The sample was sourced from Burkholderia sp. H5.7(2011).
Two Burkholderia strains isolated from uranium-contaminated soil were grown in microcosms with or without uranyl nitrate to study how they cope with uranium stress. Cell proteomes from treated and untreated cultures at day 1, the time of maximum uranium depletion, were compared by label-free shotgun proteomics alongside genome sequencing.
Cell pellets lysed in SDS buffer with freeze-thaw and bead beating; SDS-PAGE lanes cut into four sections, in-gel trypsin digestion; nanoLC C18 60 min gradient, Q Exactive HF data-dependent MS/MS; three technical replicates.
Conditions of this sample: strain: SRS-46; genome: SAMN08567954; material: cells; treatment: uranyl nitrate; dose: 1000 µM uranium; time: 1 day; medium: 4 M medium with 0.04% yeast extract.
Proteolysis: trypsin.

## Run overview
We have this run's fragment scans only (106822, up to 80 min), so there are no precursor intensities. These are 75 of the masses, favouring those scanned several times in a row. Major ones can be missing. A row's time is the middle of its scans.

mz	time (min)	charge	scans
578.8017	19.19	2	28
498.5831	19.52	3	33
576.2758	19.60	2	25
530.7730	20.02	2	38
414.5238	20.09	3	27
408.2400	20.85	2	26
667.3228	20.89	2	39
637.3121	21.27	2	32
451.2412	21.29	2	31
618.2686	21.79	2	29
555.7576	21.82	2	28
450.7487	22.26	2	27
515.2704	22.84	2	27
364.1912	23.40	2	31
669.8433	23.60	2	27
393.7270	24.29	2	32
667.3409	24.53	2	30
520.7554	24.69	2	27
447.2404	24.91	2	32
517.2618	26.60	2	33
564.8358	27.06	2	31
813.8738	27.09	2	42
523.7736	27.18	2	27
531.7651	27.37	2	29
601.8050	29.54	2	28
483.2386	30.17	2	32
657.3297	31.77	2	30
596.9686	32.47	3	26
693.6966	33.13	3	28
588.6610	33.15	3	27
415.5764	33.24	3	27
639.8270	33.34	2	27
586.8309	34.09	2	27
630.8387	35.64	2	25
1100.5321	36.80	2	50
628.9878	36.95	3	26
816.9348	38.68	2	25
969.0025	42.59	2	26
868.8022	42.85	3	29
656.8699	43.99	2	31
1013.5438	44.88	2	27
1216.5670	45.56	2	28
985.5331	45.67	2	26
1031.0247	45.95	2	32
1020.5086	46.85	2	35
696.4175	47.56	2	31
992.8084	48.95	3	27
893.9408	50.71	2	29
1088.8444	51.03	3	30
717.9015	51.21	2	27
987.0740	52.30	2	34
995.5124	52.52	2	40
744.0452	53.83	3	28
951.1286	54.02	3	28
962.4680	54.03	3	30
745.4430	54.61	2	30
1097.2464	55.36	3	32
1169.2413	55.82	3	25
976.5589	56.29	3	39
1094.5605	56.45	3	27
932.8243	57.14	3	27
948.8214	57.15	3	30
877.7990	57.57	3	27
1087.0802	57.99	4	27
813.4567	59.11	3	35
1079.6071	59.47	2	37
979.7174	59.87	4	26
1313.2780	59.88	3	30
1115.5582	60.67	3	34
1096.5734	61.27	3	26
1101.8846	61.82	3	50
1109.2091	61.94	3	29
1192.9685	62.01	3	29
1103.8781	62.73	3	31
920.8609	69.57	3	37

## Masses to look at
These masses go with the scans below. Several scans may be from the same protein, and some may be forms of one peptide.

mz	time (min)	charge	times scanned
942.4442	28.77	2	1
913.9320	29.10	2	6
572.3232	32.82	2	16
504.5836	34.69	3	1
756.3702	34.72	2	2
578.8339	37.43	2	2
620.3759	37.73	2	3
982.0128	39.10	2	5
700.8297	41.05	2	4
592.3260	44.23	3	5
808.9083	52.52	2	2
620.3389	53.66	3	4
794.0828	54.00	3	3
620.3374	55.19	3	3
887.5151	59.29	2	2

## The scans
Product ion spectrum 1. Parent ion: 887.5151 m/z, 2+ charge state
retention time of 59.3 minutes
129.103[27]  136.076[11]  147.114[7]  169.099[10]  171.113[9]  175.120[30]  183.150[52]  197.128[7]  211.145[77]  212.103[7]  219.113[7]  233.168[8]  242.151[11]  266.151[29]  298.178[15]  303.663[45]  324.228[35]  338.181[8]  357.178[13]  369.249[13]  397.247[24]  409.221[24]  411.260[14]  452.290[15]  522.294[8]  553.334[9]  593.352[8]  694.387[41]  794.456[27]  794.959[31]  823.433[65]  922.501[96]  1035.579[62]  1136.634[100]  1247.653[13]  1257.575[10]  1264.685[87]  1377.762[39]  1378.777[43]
Matches:
  VSPLLQTLVETALAYR, 0.99
Annotated peaks: 175.120 [y1], 338.181 [y2], 409.221 [y3], 522.294 [y4], 593.352 [y5], 694.387 [y6], 823.433 [y7], 922.501 [y8], 1035.579 [y9], 1136.634 [y10], 1264.685 [y11], 1377.762 [y12], 794.456 [y14++], 397.247 [b4], 1247.653 [y11-NH3], 169.099 [b2-H2O], 266.151 [b3-H2O], 369.249 [a4], 183.150 [int PL-CO], 211.145 [int PL], 242.151 [int LQ], 298.178 [int SPL], 324.228 [int PLL], 411.260 [int SPLL], 452.290 [int PLLQ], 553.334 [int PLLQT], 136.076 [immonium Y], 794.959 [y14++ M+1], 1378.777 [y12 M+1]

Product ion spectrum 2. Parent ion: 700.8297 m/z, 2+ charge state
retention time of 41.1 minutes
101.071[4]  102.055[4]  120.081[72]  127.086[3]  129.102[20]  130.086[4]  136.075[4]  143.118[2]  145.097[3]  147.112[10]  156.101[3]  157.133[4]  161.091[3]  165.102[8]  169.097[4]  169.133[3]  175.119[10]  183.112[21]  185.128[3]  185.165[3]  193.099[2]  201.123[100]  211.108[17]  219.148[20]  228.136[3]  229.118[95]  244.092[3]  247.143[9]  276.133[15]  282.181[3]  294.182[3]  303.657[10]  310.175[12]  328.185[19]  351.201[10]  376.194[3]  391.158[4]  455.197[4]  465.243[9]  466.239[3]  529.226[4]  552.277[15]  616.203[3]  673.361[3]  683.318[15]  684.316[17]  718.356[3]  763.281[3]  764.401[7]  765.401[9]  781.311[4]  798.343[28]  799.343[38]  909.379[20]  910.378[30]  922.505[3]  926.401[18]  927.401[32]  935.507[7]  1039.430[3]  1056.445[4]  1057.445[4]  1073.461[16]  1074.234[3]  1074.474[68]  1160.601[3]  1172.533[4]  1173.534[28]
Matches:
  EVVFQDMSNGFK, 0.99
Annotated peaks: 147.112 [y1], 294.182 [y2], 351.201 [y3], 465.243 [y4], 552.277 [y5], 683.318 [y6], 798.343 [y7], 926.401 [y8], 1073.461 [y9], 1172.533 [y10], 229.118 [b2], 328.185 [b3], 129.102 [y1-H2O], 130.086 [y1-NH3], 781.311 [y7-NH3], 391.158 [y7-NH3++], 909.379 [y8-NH3], 455.197 [y8-NH3++], 1056.445 [y9-NH3], 211.108 [b2-H2O], 310.175 [b3-H2O], 102.055 [a1], 201.123 [a2], 219.148 [int VF-CO], 244.092 [int QD], 247.143 [int VF], 276.133 [int FQ], 101.071 [immonium Q], 120.081 [immonium F], 1057.445 [y9-NH3 M+1]

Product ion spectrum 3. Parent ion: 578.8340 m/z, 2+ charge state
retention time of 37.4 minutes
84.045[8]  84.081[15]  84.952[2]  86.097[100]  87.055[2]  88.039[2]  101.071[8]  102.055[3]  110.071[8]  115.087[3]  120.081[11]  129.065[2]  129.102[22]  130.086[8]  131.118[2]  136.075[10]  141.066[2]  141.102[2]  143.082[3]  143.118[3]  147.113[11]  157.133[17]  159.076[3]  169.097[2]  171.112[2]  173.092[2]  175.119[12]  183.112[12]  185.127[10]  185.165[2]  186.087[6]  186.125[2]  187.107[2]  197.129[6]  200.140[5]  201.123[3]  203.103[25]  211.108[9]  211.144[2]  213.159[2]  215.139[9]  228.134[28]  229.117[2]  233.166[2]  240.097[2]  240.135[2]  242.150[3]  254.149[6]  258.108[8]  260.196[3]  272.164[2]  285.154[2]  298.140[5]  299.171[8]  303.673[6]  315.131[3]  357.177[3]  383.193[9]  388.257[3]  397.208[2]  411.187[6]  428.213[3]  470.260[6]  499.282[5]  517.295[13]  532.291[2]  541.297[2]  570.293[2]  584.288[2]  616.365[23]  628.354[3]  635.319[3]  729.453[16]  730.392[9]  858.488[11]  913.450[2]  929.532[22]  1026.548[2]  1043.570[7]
Matches:
  LNAELVEQLK, 0.99
Annotated peaks: 147.113 [y1], 260.196 [y2], 388.257 [y3], 517.295 [y4], 616.365 [y5], 729.453 [y6], 858.488 [y7], 929.532 [y8], 1043.570 [y9], 228.134 [b2], 299.171 [b3], 428.213 [b4], 541.297 [b5], 129.102 [y1-H2O], 130.086 [y1-NH3], 499.282 [y4-H2O], 1026.548 [y9-NH3], 211.108 [b2-NH3], 411.187 [b4-NH3], 200.140 [a2], 185.165 [int LV-CO], 186.087 [int NA], 201.123 [int VE-CO], 213.159 [int LV], 229.117 [int VE], 240.097 [int EQ-H2O], 242.150 [int QL], 258.108 [int EQ], 315.131 [int NAE], 357.177 [int VEQ], 470.260 [int LVEQ], 84.045 [immonium E-H2O], 84.081 [immonium K-NH3], 86.097 [immonium L/I], 87.055 [immonium N], 101.071 [immonium Q], 102.055 [immonium E]

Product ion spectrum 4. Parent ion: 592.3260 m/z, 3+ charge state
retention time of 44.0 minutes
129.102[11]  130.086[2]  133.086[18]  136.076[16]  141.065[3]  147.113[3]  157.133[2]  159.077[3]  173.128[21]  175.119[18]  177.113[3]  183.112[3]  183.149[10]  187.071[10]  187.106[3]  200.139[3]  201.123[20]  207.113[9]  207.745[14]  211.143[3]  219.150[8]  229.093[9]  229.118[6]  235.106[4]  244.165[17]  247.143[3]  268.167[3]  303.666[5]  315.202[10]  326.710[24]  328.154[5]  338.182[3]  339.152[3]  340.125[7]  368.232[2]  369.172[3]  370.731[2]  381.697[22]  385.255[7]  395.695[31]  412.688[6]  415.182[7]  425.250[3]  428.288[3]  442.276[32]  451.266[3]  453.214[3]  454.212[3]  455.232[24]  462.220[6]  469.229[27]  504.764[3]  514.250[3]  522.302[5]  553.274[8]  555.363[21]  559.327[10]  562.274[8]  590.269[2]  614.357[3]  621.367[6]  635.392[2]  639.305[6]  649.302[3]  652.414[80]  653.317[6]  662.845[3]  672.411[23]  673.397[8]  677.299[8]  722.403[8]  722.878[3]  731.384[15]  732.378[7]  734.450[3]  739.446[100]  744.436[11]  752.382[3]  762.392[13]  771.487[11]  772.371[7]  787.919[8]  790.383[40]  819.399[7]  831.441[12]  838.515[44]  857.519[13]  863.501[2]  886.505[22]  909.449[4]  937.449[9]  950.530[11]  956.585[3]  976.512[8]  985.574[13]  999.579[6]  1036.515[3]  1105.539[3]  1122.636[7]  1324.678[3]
Matches: not identified

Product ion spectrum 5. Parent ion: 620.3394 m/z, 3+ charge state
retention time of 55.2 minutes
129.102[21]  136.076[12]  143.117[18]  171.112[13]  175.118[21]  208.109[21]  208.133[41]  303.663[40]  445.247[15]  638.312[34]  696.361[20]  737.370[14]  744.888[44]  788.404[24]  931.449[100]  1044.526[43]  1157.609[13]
Matches:
  LGISPSFLIGHVGYWGR, 0.99
Annotated peaks: 175.118 [y1], 737.370 [y6], 931.449 [y8], 1044.526 [y9], 1157.609 [y10], 696.361 [y12++], 744.888 [y13++], 788.404 [y14++], 171.112 [b2], 143.117 [a2], 136.076 [immonium Y]

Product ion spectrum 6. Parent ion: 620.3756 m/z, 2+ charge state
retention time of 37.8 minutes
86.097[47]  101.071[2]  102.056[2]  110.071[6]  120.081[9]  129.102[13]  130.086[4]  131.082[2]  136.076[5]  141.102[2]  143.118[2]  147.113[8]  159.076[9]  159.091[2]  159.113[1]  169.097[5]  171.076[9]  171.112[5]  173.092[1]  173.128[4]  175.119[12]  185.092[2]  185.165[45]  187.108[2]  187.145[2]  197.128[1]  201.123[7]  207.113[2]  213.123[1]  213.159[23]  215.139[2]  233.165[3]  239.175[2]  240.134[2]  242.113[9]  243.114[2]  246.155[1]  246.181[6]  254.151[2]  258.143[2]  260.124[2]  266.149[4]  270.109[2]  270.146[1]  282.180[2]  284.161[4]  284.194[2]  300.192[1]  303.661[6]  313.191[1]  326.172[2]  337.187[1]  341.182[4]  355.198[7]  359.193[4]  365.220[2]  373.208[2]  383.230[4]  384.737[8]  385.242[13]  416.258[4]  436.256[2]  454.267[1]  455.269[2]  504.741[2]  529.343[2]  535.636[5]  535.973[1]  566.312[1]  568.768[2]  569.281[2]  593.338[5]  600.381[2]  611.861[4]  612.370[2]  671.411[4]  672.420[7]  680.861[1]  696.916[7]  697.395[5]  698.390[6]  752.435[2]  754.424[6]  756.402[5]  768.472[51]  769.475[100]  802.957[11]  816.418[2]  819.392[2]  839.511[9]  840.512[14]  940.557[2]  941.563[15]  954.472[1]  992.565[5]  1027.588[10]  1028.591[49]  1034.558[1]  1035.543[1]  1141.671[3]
Matches:
  VLSTAPAALGLAR, 0.99
Annotated peaks: 175.119 [y1], 246.155 [y2], 416.258 [y4], 529.343 [y5], 600.381 [y6], 671.411 [y7], 768.472 [y8], 384.737 [y8++], 839.511 [y9], 940.557 [y10], 1027.588 [y11], 213.159 [b2], 300.192 [b3], 282.180 [b3-H2O], 383.230 [b4-H2O], 454.267 [b5-H2O], 185.165 [a2], 611.861 [precursor-NH3++], 240.134 [int APA], 242.113 [int STA-H2O], 260.124 [int STA], 270.146 [int TAP], 284.194 [int LGL], 341.182 [int TAPA], 373.208 [int LSTA], 86.097 [immonium L/I]

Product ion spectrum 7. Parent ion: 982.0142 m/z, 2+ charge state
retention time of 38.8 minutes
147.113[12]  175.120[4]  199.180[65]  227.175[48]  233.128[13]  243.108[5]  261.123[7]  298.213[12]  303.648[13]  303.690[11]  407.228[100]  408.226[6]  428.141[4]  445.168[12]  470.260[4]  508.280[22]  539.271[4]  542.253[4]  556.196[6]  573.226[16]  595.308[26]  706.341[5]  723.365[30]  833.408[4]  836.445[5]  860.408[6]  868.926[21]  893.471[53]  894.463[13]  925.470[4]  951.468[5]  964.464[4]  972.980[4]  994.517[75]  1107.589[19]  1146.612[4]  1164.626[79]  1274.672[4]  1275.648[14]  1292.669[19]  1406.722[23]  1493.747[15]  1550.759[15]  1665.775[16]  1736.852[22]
Matches: not identified

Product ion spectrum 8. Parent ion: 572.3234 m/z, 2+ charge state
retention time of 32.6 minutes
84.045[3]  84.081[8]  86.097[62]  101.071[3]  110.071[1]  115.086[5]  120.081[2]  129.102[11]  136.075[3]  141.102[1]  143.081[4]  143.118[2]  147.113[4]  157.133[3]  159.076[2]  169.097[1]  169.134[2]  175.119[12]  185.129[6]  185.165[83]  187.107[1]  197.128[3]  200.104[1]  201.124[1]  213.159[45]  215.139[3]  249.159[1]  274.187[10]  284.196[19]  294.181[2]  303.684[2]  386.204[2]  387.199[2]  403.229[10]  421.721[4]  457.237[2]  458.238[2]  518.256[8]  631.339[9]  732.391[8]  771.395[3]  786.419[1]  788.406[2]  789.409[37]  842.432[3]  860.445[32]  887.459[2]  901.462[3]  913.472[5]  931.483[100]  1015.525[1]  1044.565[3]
Matches:
  VIATGALDEVR, 0.99
Annotated peaks: 175.119 [y1], 274.187 [y2], 403.229 [y3], 518.256 [y4], 631.339 [y5], 860.445 [y8], 931.483 [y9], 1044.565 [y10], 213.159 [b2], 284.196 [b3], 386.204 [y3-NH3], 842.432 [y8-H2O], 421.721 [y8-H2O++], 913.472 [y9-H2O], 457.237 [y9-H2O++], 185.165 [a2], 157.133 [int IA-CO], 159.076 [int TG], 185.129 [int IA], 84.045 [immonium E-H2O], 86.097 [immonium L/I]

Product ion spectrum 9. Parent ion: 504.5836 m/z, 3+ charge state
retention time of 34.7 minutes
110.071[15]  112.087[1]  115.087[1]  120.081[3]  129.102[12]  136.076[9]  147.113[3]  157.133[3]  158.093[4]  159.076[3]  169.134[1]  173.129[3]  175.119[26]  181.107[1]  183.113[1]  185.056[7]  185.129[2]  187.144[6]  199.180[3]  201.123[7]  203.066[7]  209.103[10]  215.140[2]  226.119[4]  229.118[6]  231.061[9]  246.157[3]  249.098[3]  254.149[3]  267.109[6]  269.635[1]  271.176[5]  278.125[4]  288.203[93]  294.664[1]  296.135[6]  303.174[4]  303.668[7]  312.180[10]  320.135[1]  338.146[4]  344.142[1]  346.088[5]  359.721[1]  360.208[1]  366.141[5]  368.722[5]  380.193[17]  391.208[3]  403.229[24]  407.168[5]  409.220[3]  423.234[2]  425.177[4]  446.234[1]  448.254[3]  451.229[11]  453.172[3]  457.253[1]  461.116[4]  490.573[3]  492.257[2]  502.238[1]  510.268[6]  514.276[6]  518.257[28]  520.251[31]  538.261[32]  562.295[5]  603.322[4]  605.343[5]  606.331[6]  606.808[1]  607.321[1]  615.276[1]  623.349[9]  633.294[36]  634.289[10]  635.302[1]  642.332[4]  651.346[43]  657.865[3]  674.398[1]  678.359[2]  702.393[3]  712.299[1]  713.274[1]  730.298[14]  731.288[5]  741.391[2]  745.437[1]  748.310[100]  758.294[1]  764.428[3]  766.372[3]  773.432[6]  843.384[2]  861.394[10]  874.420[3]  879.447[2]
Matches:
  LEHASLLDDDDLR, 0.99
Annotated peaks: 175.119 [y1], 288.203 [y2], 403.229 [y3], 518.257 [y4], 748.310 [y6], 861.394 [y7], 635.302 [y11++], 380.193 [b3], 451.229 [b4], 226.119 [b4++], 538.261 [b5], 269.635 [b5++], 651.346 [b6], 764.428 [b7], 158.093 [y1-NH3], 271.176 [y2-NH3], 615.276 [y5-H2O], 730.298 [y6-H2O], 731.288 [y6-NH3], 843.384 [y7-H2O], 520.251 [b5-H2O], 215.140 [a2], 423.234 [a4], 510.268 [a5], 623.349 [a6], 159.076 [int AS], 173.129 [int SL-CO], 181.107 [int HA-CO], 183.113 [int SL-H2O], 201.123 [int SL], 203.066 [int DD-CO], 209.103 [int HA], 229.118 [int LD], 231.061 [int DD], 249.098 [int EH-H2O], 267.109 [int EH], 278.125 [int HAS-H2O], 296.135 [int HAS], 320.135 [int EHA-H2O], 338.146 [int EHA], 346.088 [int DDD], 409.220 [int HASL], 425.177 [int EHAS], 461.116 [int DDDD], 110.071 [immonium H], 112.087 [immonium R-NH3]
Likely also present: RDFAIVAVQGPNAR/3 at m/z 505.28, with 246.157 [y2], 457.253 [y4], 514.276 [y5], 603.322 [b5], 642.332 [y6], 702.393 [b6], 773.432 [b7]

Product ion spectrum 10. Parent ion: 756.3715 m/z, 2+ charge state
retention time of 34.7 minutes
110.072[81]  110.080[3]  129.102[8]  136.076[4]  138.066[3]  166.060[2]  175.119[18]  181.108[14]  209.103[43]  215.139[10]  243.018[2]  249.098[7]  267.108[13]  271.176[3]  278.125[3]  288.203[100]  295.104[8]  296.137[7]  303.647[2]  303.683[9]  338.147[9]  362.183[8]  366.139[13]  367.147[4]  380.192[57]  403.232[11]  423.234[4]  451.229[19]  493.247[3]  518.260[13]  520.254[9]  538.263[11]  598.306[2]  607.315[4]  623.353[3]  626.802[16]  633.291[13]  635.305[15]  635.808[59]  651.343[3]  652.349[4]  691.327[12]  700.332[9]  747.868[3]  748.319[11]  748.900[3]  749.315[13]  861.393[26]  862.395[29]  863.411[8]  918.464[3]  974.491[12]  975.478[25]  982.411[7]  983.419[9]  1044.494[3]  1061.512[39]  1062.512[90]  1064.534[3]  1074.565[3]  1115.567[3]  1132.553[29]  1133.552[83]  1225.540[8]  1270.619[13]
The same neutral mass as scan 9, at another charge and at about the same time. Shared peaks include that scan's b6, y1, y2, y3, y4, y6, y7 and y11++.
Matches:
  LEHASLLDDDDLR, 0.99
Annotated peaks: 175.119 [y1], 288.203 [y2], 403.232 [y3], 518.260 [y4], 633.291 [y5], 748.319 [y6], 861.393 [y7], 974.491 [y8], 1061.512 [y9], 1132.553 [y10], 635.305 [y11++], 380.192 [b3], 451.229 [b4], 538.263 [b5], 651.343 [b6], 271.176 [y2-NH3], 366.139 [y6-NH3++], 1044.494 [y9-NH3], 626.802 [y11-NH3++], 691.327 [y12-NH3++], 362.183 [b3-H2O], 520.254 [b5-H2O], 215.139 [a2], 423.234 [a4], 623.353 [a6], 747.868 [precursor-NH3++], 181.108 [int HA-CO], 209.103 [int HA], 249.098 [int EH-H2O], 267.108 [int EH], 278.125 [int HAS-H2O], 296.137 [int HAS], 338.147 [int EHA], 110.072 [immonium H]

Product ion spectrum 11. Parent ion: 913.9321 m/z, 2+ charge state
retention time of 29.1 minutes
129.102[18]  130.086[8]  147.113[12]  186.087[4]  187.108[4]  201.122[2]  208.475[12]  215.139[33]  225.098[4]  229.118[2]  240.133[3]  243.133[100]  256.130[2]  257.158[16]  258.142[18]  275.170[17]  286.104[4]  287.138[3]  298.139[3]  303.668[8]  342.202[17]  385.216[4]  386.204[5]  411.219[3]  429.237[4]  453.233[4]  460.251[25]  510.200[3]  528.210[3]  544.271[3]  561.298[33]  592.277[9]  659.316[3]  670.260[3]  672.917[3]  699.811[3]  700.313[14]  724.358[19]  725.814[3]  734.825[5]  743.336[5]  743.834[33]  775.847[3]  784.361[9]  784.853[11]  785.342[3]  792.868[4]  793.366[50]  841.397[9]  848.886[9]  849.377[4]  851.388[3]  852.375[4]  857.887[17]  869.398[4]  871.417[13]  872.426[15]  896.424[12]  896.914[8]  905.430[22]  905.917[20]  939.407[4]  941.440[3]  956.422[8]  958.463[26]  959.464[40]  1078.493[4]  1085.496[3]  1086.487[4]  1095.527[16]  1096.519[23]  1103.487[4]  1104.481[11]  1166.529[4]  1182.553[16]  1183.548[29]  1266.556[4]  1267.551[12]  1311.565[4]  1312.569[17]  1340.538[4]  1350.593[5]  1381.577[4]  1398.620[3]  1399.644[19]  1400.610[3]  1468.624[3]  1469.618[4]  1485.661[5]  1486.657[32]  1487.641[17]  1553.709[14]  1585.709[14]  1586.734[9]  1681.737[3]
Matches:
  IEVSSESHSFYTGQQK, 0.99
Annotated peaks: 147.113 [y1], 275.170 [y2], 460.251 [y4], 561.298 [y5], 724.358 [y6], 871.417 [y7], 958.463 [y8], 1095.527 [y9], 1182.553 [y10], 1398.620 [y12], 699.811 [y12++], 1485.661 [y13], 743.336 [y13++], 792.868 [y14++], 243.133 [b2], 342.202 [b3], 429.237 [b4], 869.398 [b8], 956.422 [b9], 1103.487 [b10], 1266.556 [b11], 129.102 [y1-H2O], 130.086 [y1-NH3], 257.158 [y2-H2O], 258.142 [y2-NH3], 385.216 [y3-H2O], 386.204 [y3-NH3], 544.271 [y5-NH3], 941.440 [y8-NH3], 1078.493 [y9-NH3], 1381.577 [y12-NH3], 1468.624 [y13-NH3], 734.825 [y13-NH3++], 784.361 [y14-NH3++], 848.886 [y15-NH3++], 411.219 [b4-H2O], 851.388 [b8-H2O], 1085.496 [b10-H2O], 215.139 [a2], 905.430 [precursor-NH3++], 186.087 [int GQ], 187.108 [int VS], 201.122 [int EV-CO], 225.098 [int SH], 229.118 [int EV], 1469.618 [y13-NH3 M+1]

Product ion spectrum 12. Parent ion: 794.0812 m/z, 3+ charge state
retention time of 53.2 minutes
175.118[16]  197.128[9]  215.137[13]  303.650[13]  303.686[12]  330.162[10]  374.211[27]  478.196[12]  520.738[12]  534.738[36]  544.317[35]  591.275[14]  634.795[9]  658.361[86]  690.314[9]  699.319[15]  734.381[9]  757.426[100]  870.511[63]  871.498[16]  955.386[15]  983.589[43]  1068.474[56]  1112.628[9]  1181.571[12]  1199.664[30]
Matches:
  AATHPDGM(ox)TGLLSELLVNGLAQR, 0.99
Annotated peaks: 175.118 [y1], 374.211 [y3], 544.317 [y5], 658.361 [y6], 757.426 [y7], 870.511 [y8], 983.589 [y9], 1112.628 [y10], 1199.664 [y11], 955.386 [b10], 478.196 [b10++], 1068.474 [b11], 534.738 [b11++], 1181.571 [b12], 591.275 [b12++], 634.795 [b13++], 699.319 [b14++], 690.314 [b14-H2O++], 330.162 [int LSE]

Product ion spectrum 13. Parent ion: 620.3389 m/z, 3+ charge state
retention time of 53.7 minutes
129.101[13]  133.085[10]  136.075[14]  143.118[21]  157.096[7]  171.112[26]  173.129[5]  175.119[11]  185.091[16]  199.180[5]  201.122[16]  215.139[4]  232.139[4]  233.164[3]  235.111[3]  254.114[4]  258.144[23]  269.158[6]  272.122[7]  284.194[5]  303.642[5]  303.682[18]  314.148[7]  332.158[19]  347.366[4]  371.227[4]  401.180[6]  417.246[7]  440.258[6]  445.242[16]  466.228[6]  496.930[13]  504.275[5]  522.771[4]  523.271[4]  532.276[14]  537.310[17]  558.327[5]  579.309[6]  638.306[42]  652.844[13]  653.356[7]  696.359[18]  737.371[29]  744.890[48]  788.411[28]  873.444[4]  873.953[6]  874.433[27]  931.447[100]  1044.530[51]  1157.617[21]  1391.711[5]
The same precursor as scan 5, but 2 min earlier. The peaks in common include scan 5's y1, y6, y8, y9, y10, y12++, y13++ and y14++.
Matches:
  LGISPSFLIGHVGYWGR, 0.99
Annotated peaks: 175.119 [y1], 232.139 [y2], 638.306 [y5], 737.371 [y6], 874.433 [y7], 931.447 [y8], 466.228 [y8++], 1044.530 [y9], 522.771 [y9++], 1157.617 [y10], 579.309 [y10++], 652.844 [y11++], 1391.711 [y12], 696.359 [y12++], 744.890 [y13++], 788.411 [y14++], 873.444 [y16++], 171.112 [b2], 284.194 [b3], 371.227 [b4], 537.310 [b6-H2O], 143.118 [a2], 129.101 [int VG-CO], 157.096 [int VG], 173.129 [int IS-CO], 185.091 [int SP], 201.122 [int IS], 254.114 [int SPS-H2O], 258.144 [int GIS], 272.122 [int SPS], 314.148 [int PSF-H2O], 332.158 [int PSF], 445.242 [int PSFL], 558.327 [int PSFLI], 136.075 [immonium Y], 523.271 [y9++ M+1], 873.953 [y16++ M+1]

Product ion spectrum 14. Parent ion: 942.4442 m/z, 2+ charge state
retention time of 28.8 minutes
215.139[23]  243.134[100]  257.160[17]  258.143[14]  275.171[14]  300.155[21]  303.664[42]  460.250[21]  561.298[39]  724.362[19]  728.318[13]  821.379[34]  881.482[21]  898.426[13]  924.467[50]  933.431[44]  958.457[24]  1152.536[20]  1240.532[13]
Compared with scan 11, this peptide measures about 57.02 Da heavier. Recurring here: that scan's b2, y2, y4, y5, y6 and y8. Moved by the same mass, divided by the ion's charge: scan 11's y9 to 1152.536, y12++ to 728.318, y14++ to 821.379.
Matches:
  IEVSSESH(cam)SFYTGQQK, 0.70
  something else, 0.30
Annotated peaks: 275.171 [y2], 460.250 [y4], 561.298 [y5], 724.362 [y6], 958.457 [y8], 1152.536 [y9], 728.318 [y12++], 821.379 [y14++], 243.134 [b2], 257.160 [y2-H2O], 258.143 [y2-NH3], 215.139 [a2], 933.431 [precursor-H2O++]

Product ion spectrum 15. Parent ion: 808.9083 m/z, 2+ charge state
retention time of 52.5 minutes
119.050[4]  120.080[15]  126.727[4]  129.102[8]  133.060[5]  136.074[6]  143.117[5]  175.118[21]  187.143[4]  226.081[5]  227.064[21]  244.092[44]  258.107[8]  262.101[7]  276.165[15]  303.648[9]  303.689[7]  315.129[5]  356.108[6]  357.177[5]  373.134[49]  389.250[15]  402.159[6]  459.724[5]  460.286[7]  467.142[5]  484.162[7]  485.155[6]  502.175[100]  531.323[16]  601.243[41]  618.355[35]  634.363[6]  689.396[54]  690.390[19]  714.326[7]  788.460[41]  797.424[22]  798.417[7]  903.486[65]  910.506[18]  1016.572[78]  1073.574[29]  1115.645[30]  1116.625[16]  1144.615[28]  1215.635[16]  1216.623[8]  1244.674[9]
Matches:
  ASNEAAYLYQLFAR, 0.99
Annotated peaks: 175.118 [y1], 634.363 [y5], 797.424 [y6], 910.506 [y7], 1073.574 [y8], 1144.615 [y9], 1215.635 [y10], 402.159 [b4], 120.080 [immonium F], 136.074 [immonium Y]

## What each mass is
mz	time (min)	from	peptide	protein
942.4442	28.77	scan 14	IEVSSESH(cam)SFYTGQQK (uncertain)	rpmE2, if the peptide is right
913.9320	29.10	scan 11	IEVSSESHSFYTGQQK	rpmE2
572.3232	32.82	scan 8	VIATGALDEVR	Amidohydrolase (A0A0J5WU24)
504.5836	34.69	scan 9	LEHASLLDDDDLR	Amidohydrolase (A0A0J5WU24)
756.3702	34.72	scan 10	LEHASLLDDDDLR	Amidohydrolase (A0A0J5WU24)
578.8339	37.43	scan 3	LNAELVEQLK	Uncharacterized protein (A0A0J5XGE7)
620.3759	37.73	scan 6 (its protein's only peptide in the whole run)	VLSTAPAALGLAR	Regulator (A0ABD6PYV6) (rests on one peptide)
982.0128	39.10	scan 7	unlabelled	-
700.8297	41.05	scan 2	EVVFQDMSNGFK	rpmE2
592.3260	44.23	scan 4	unlabelled	-
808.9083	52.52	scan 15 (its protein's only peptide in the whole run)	ASNEAAYLYQLFAR	CbbBc protein (A0AAQ0JIP8) (rests on one peptide)
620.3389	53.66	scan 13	LGISPSFLIGHVGYWGR	a variant or close relative of Amidohydrolase (A0A0J5WU24)
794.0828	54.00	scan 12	AATHPDGM(ox)TGLLSELLVNGLAQR	Uncharacterized protein (A0A0J5XGE7)
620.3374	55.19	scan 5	LGISPSFLIGHVGYWGR	a variant or close relative of Amidohydrolase (A0A0J5WU24)
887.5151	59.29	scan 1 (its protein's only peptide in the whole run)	VSPLLQTLVETALAYR	N-formylglutamate deformylase (A0A119UPL8) (rests on one peptide)

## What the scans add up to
- Scans 2 and 11: 2 peptides of Large ribosomal subunit protein bL31B (rpmE2, A0A081V4G1, Burkholderia cepacia). These scans cover residues 11-22 and 47-62 of its 86 residues. Scan 14 may belong here too.
- Scans 3 and 12: 2 peptides of Uncharacterized protein (VL15_04870, A0A0J5XGE7, Burkholderia cepacia). These scans cover residues 59-68 and 71-93 of its 95 residues.
- Scans 5, 8, 9, 10 and 13: 3 peptides of Amidohydrolase (VL15_13325, A0A0J5WU24, Burkholderia cepacia) or of its close relatives.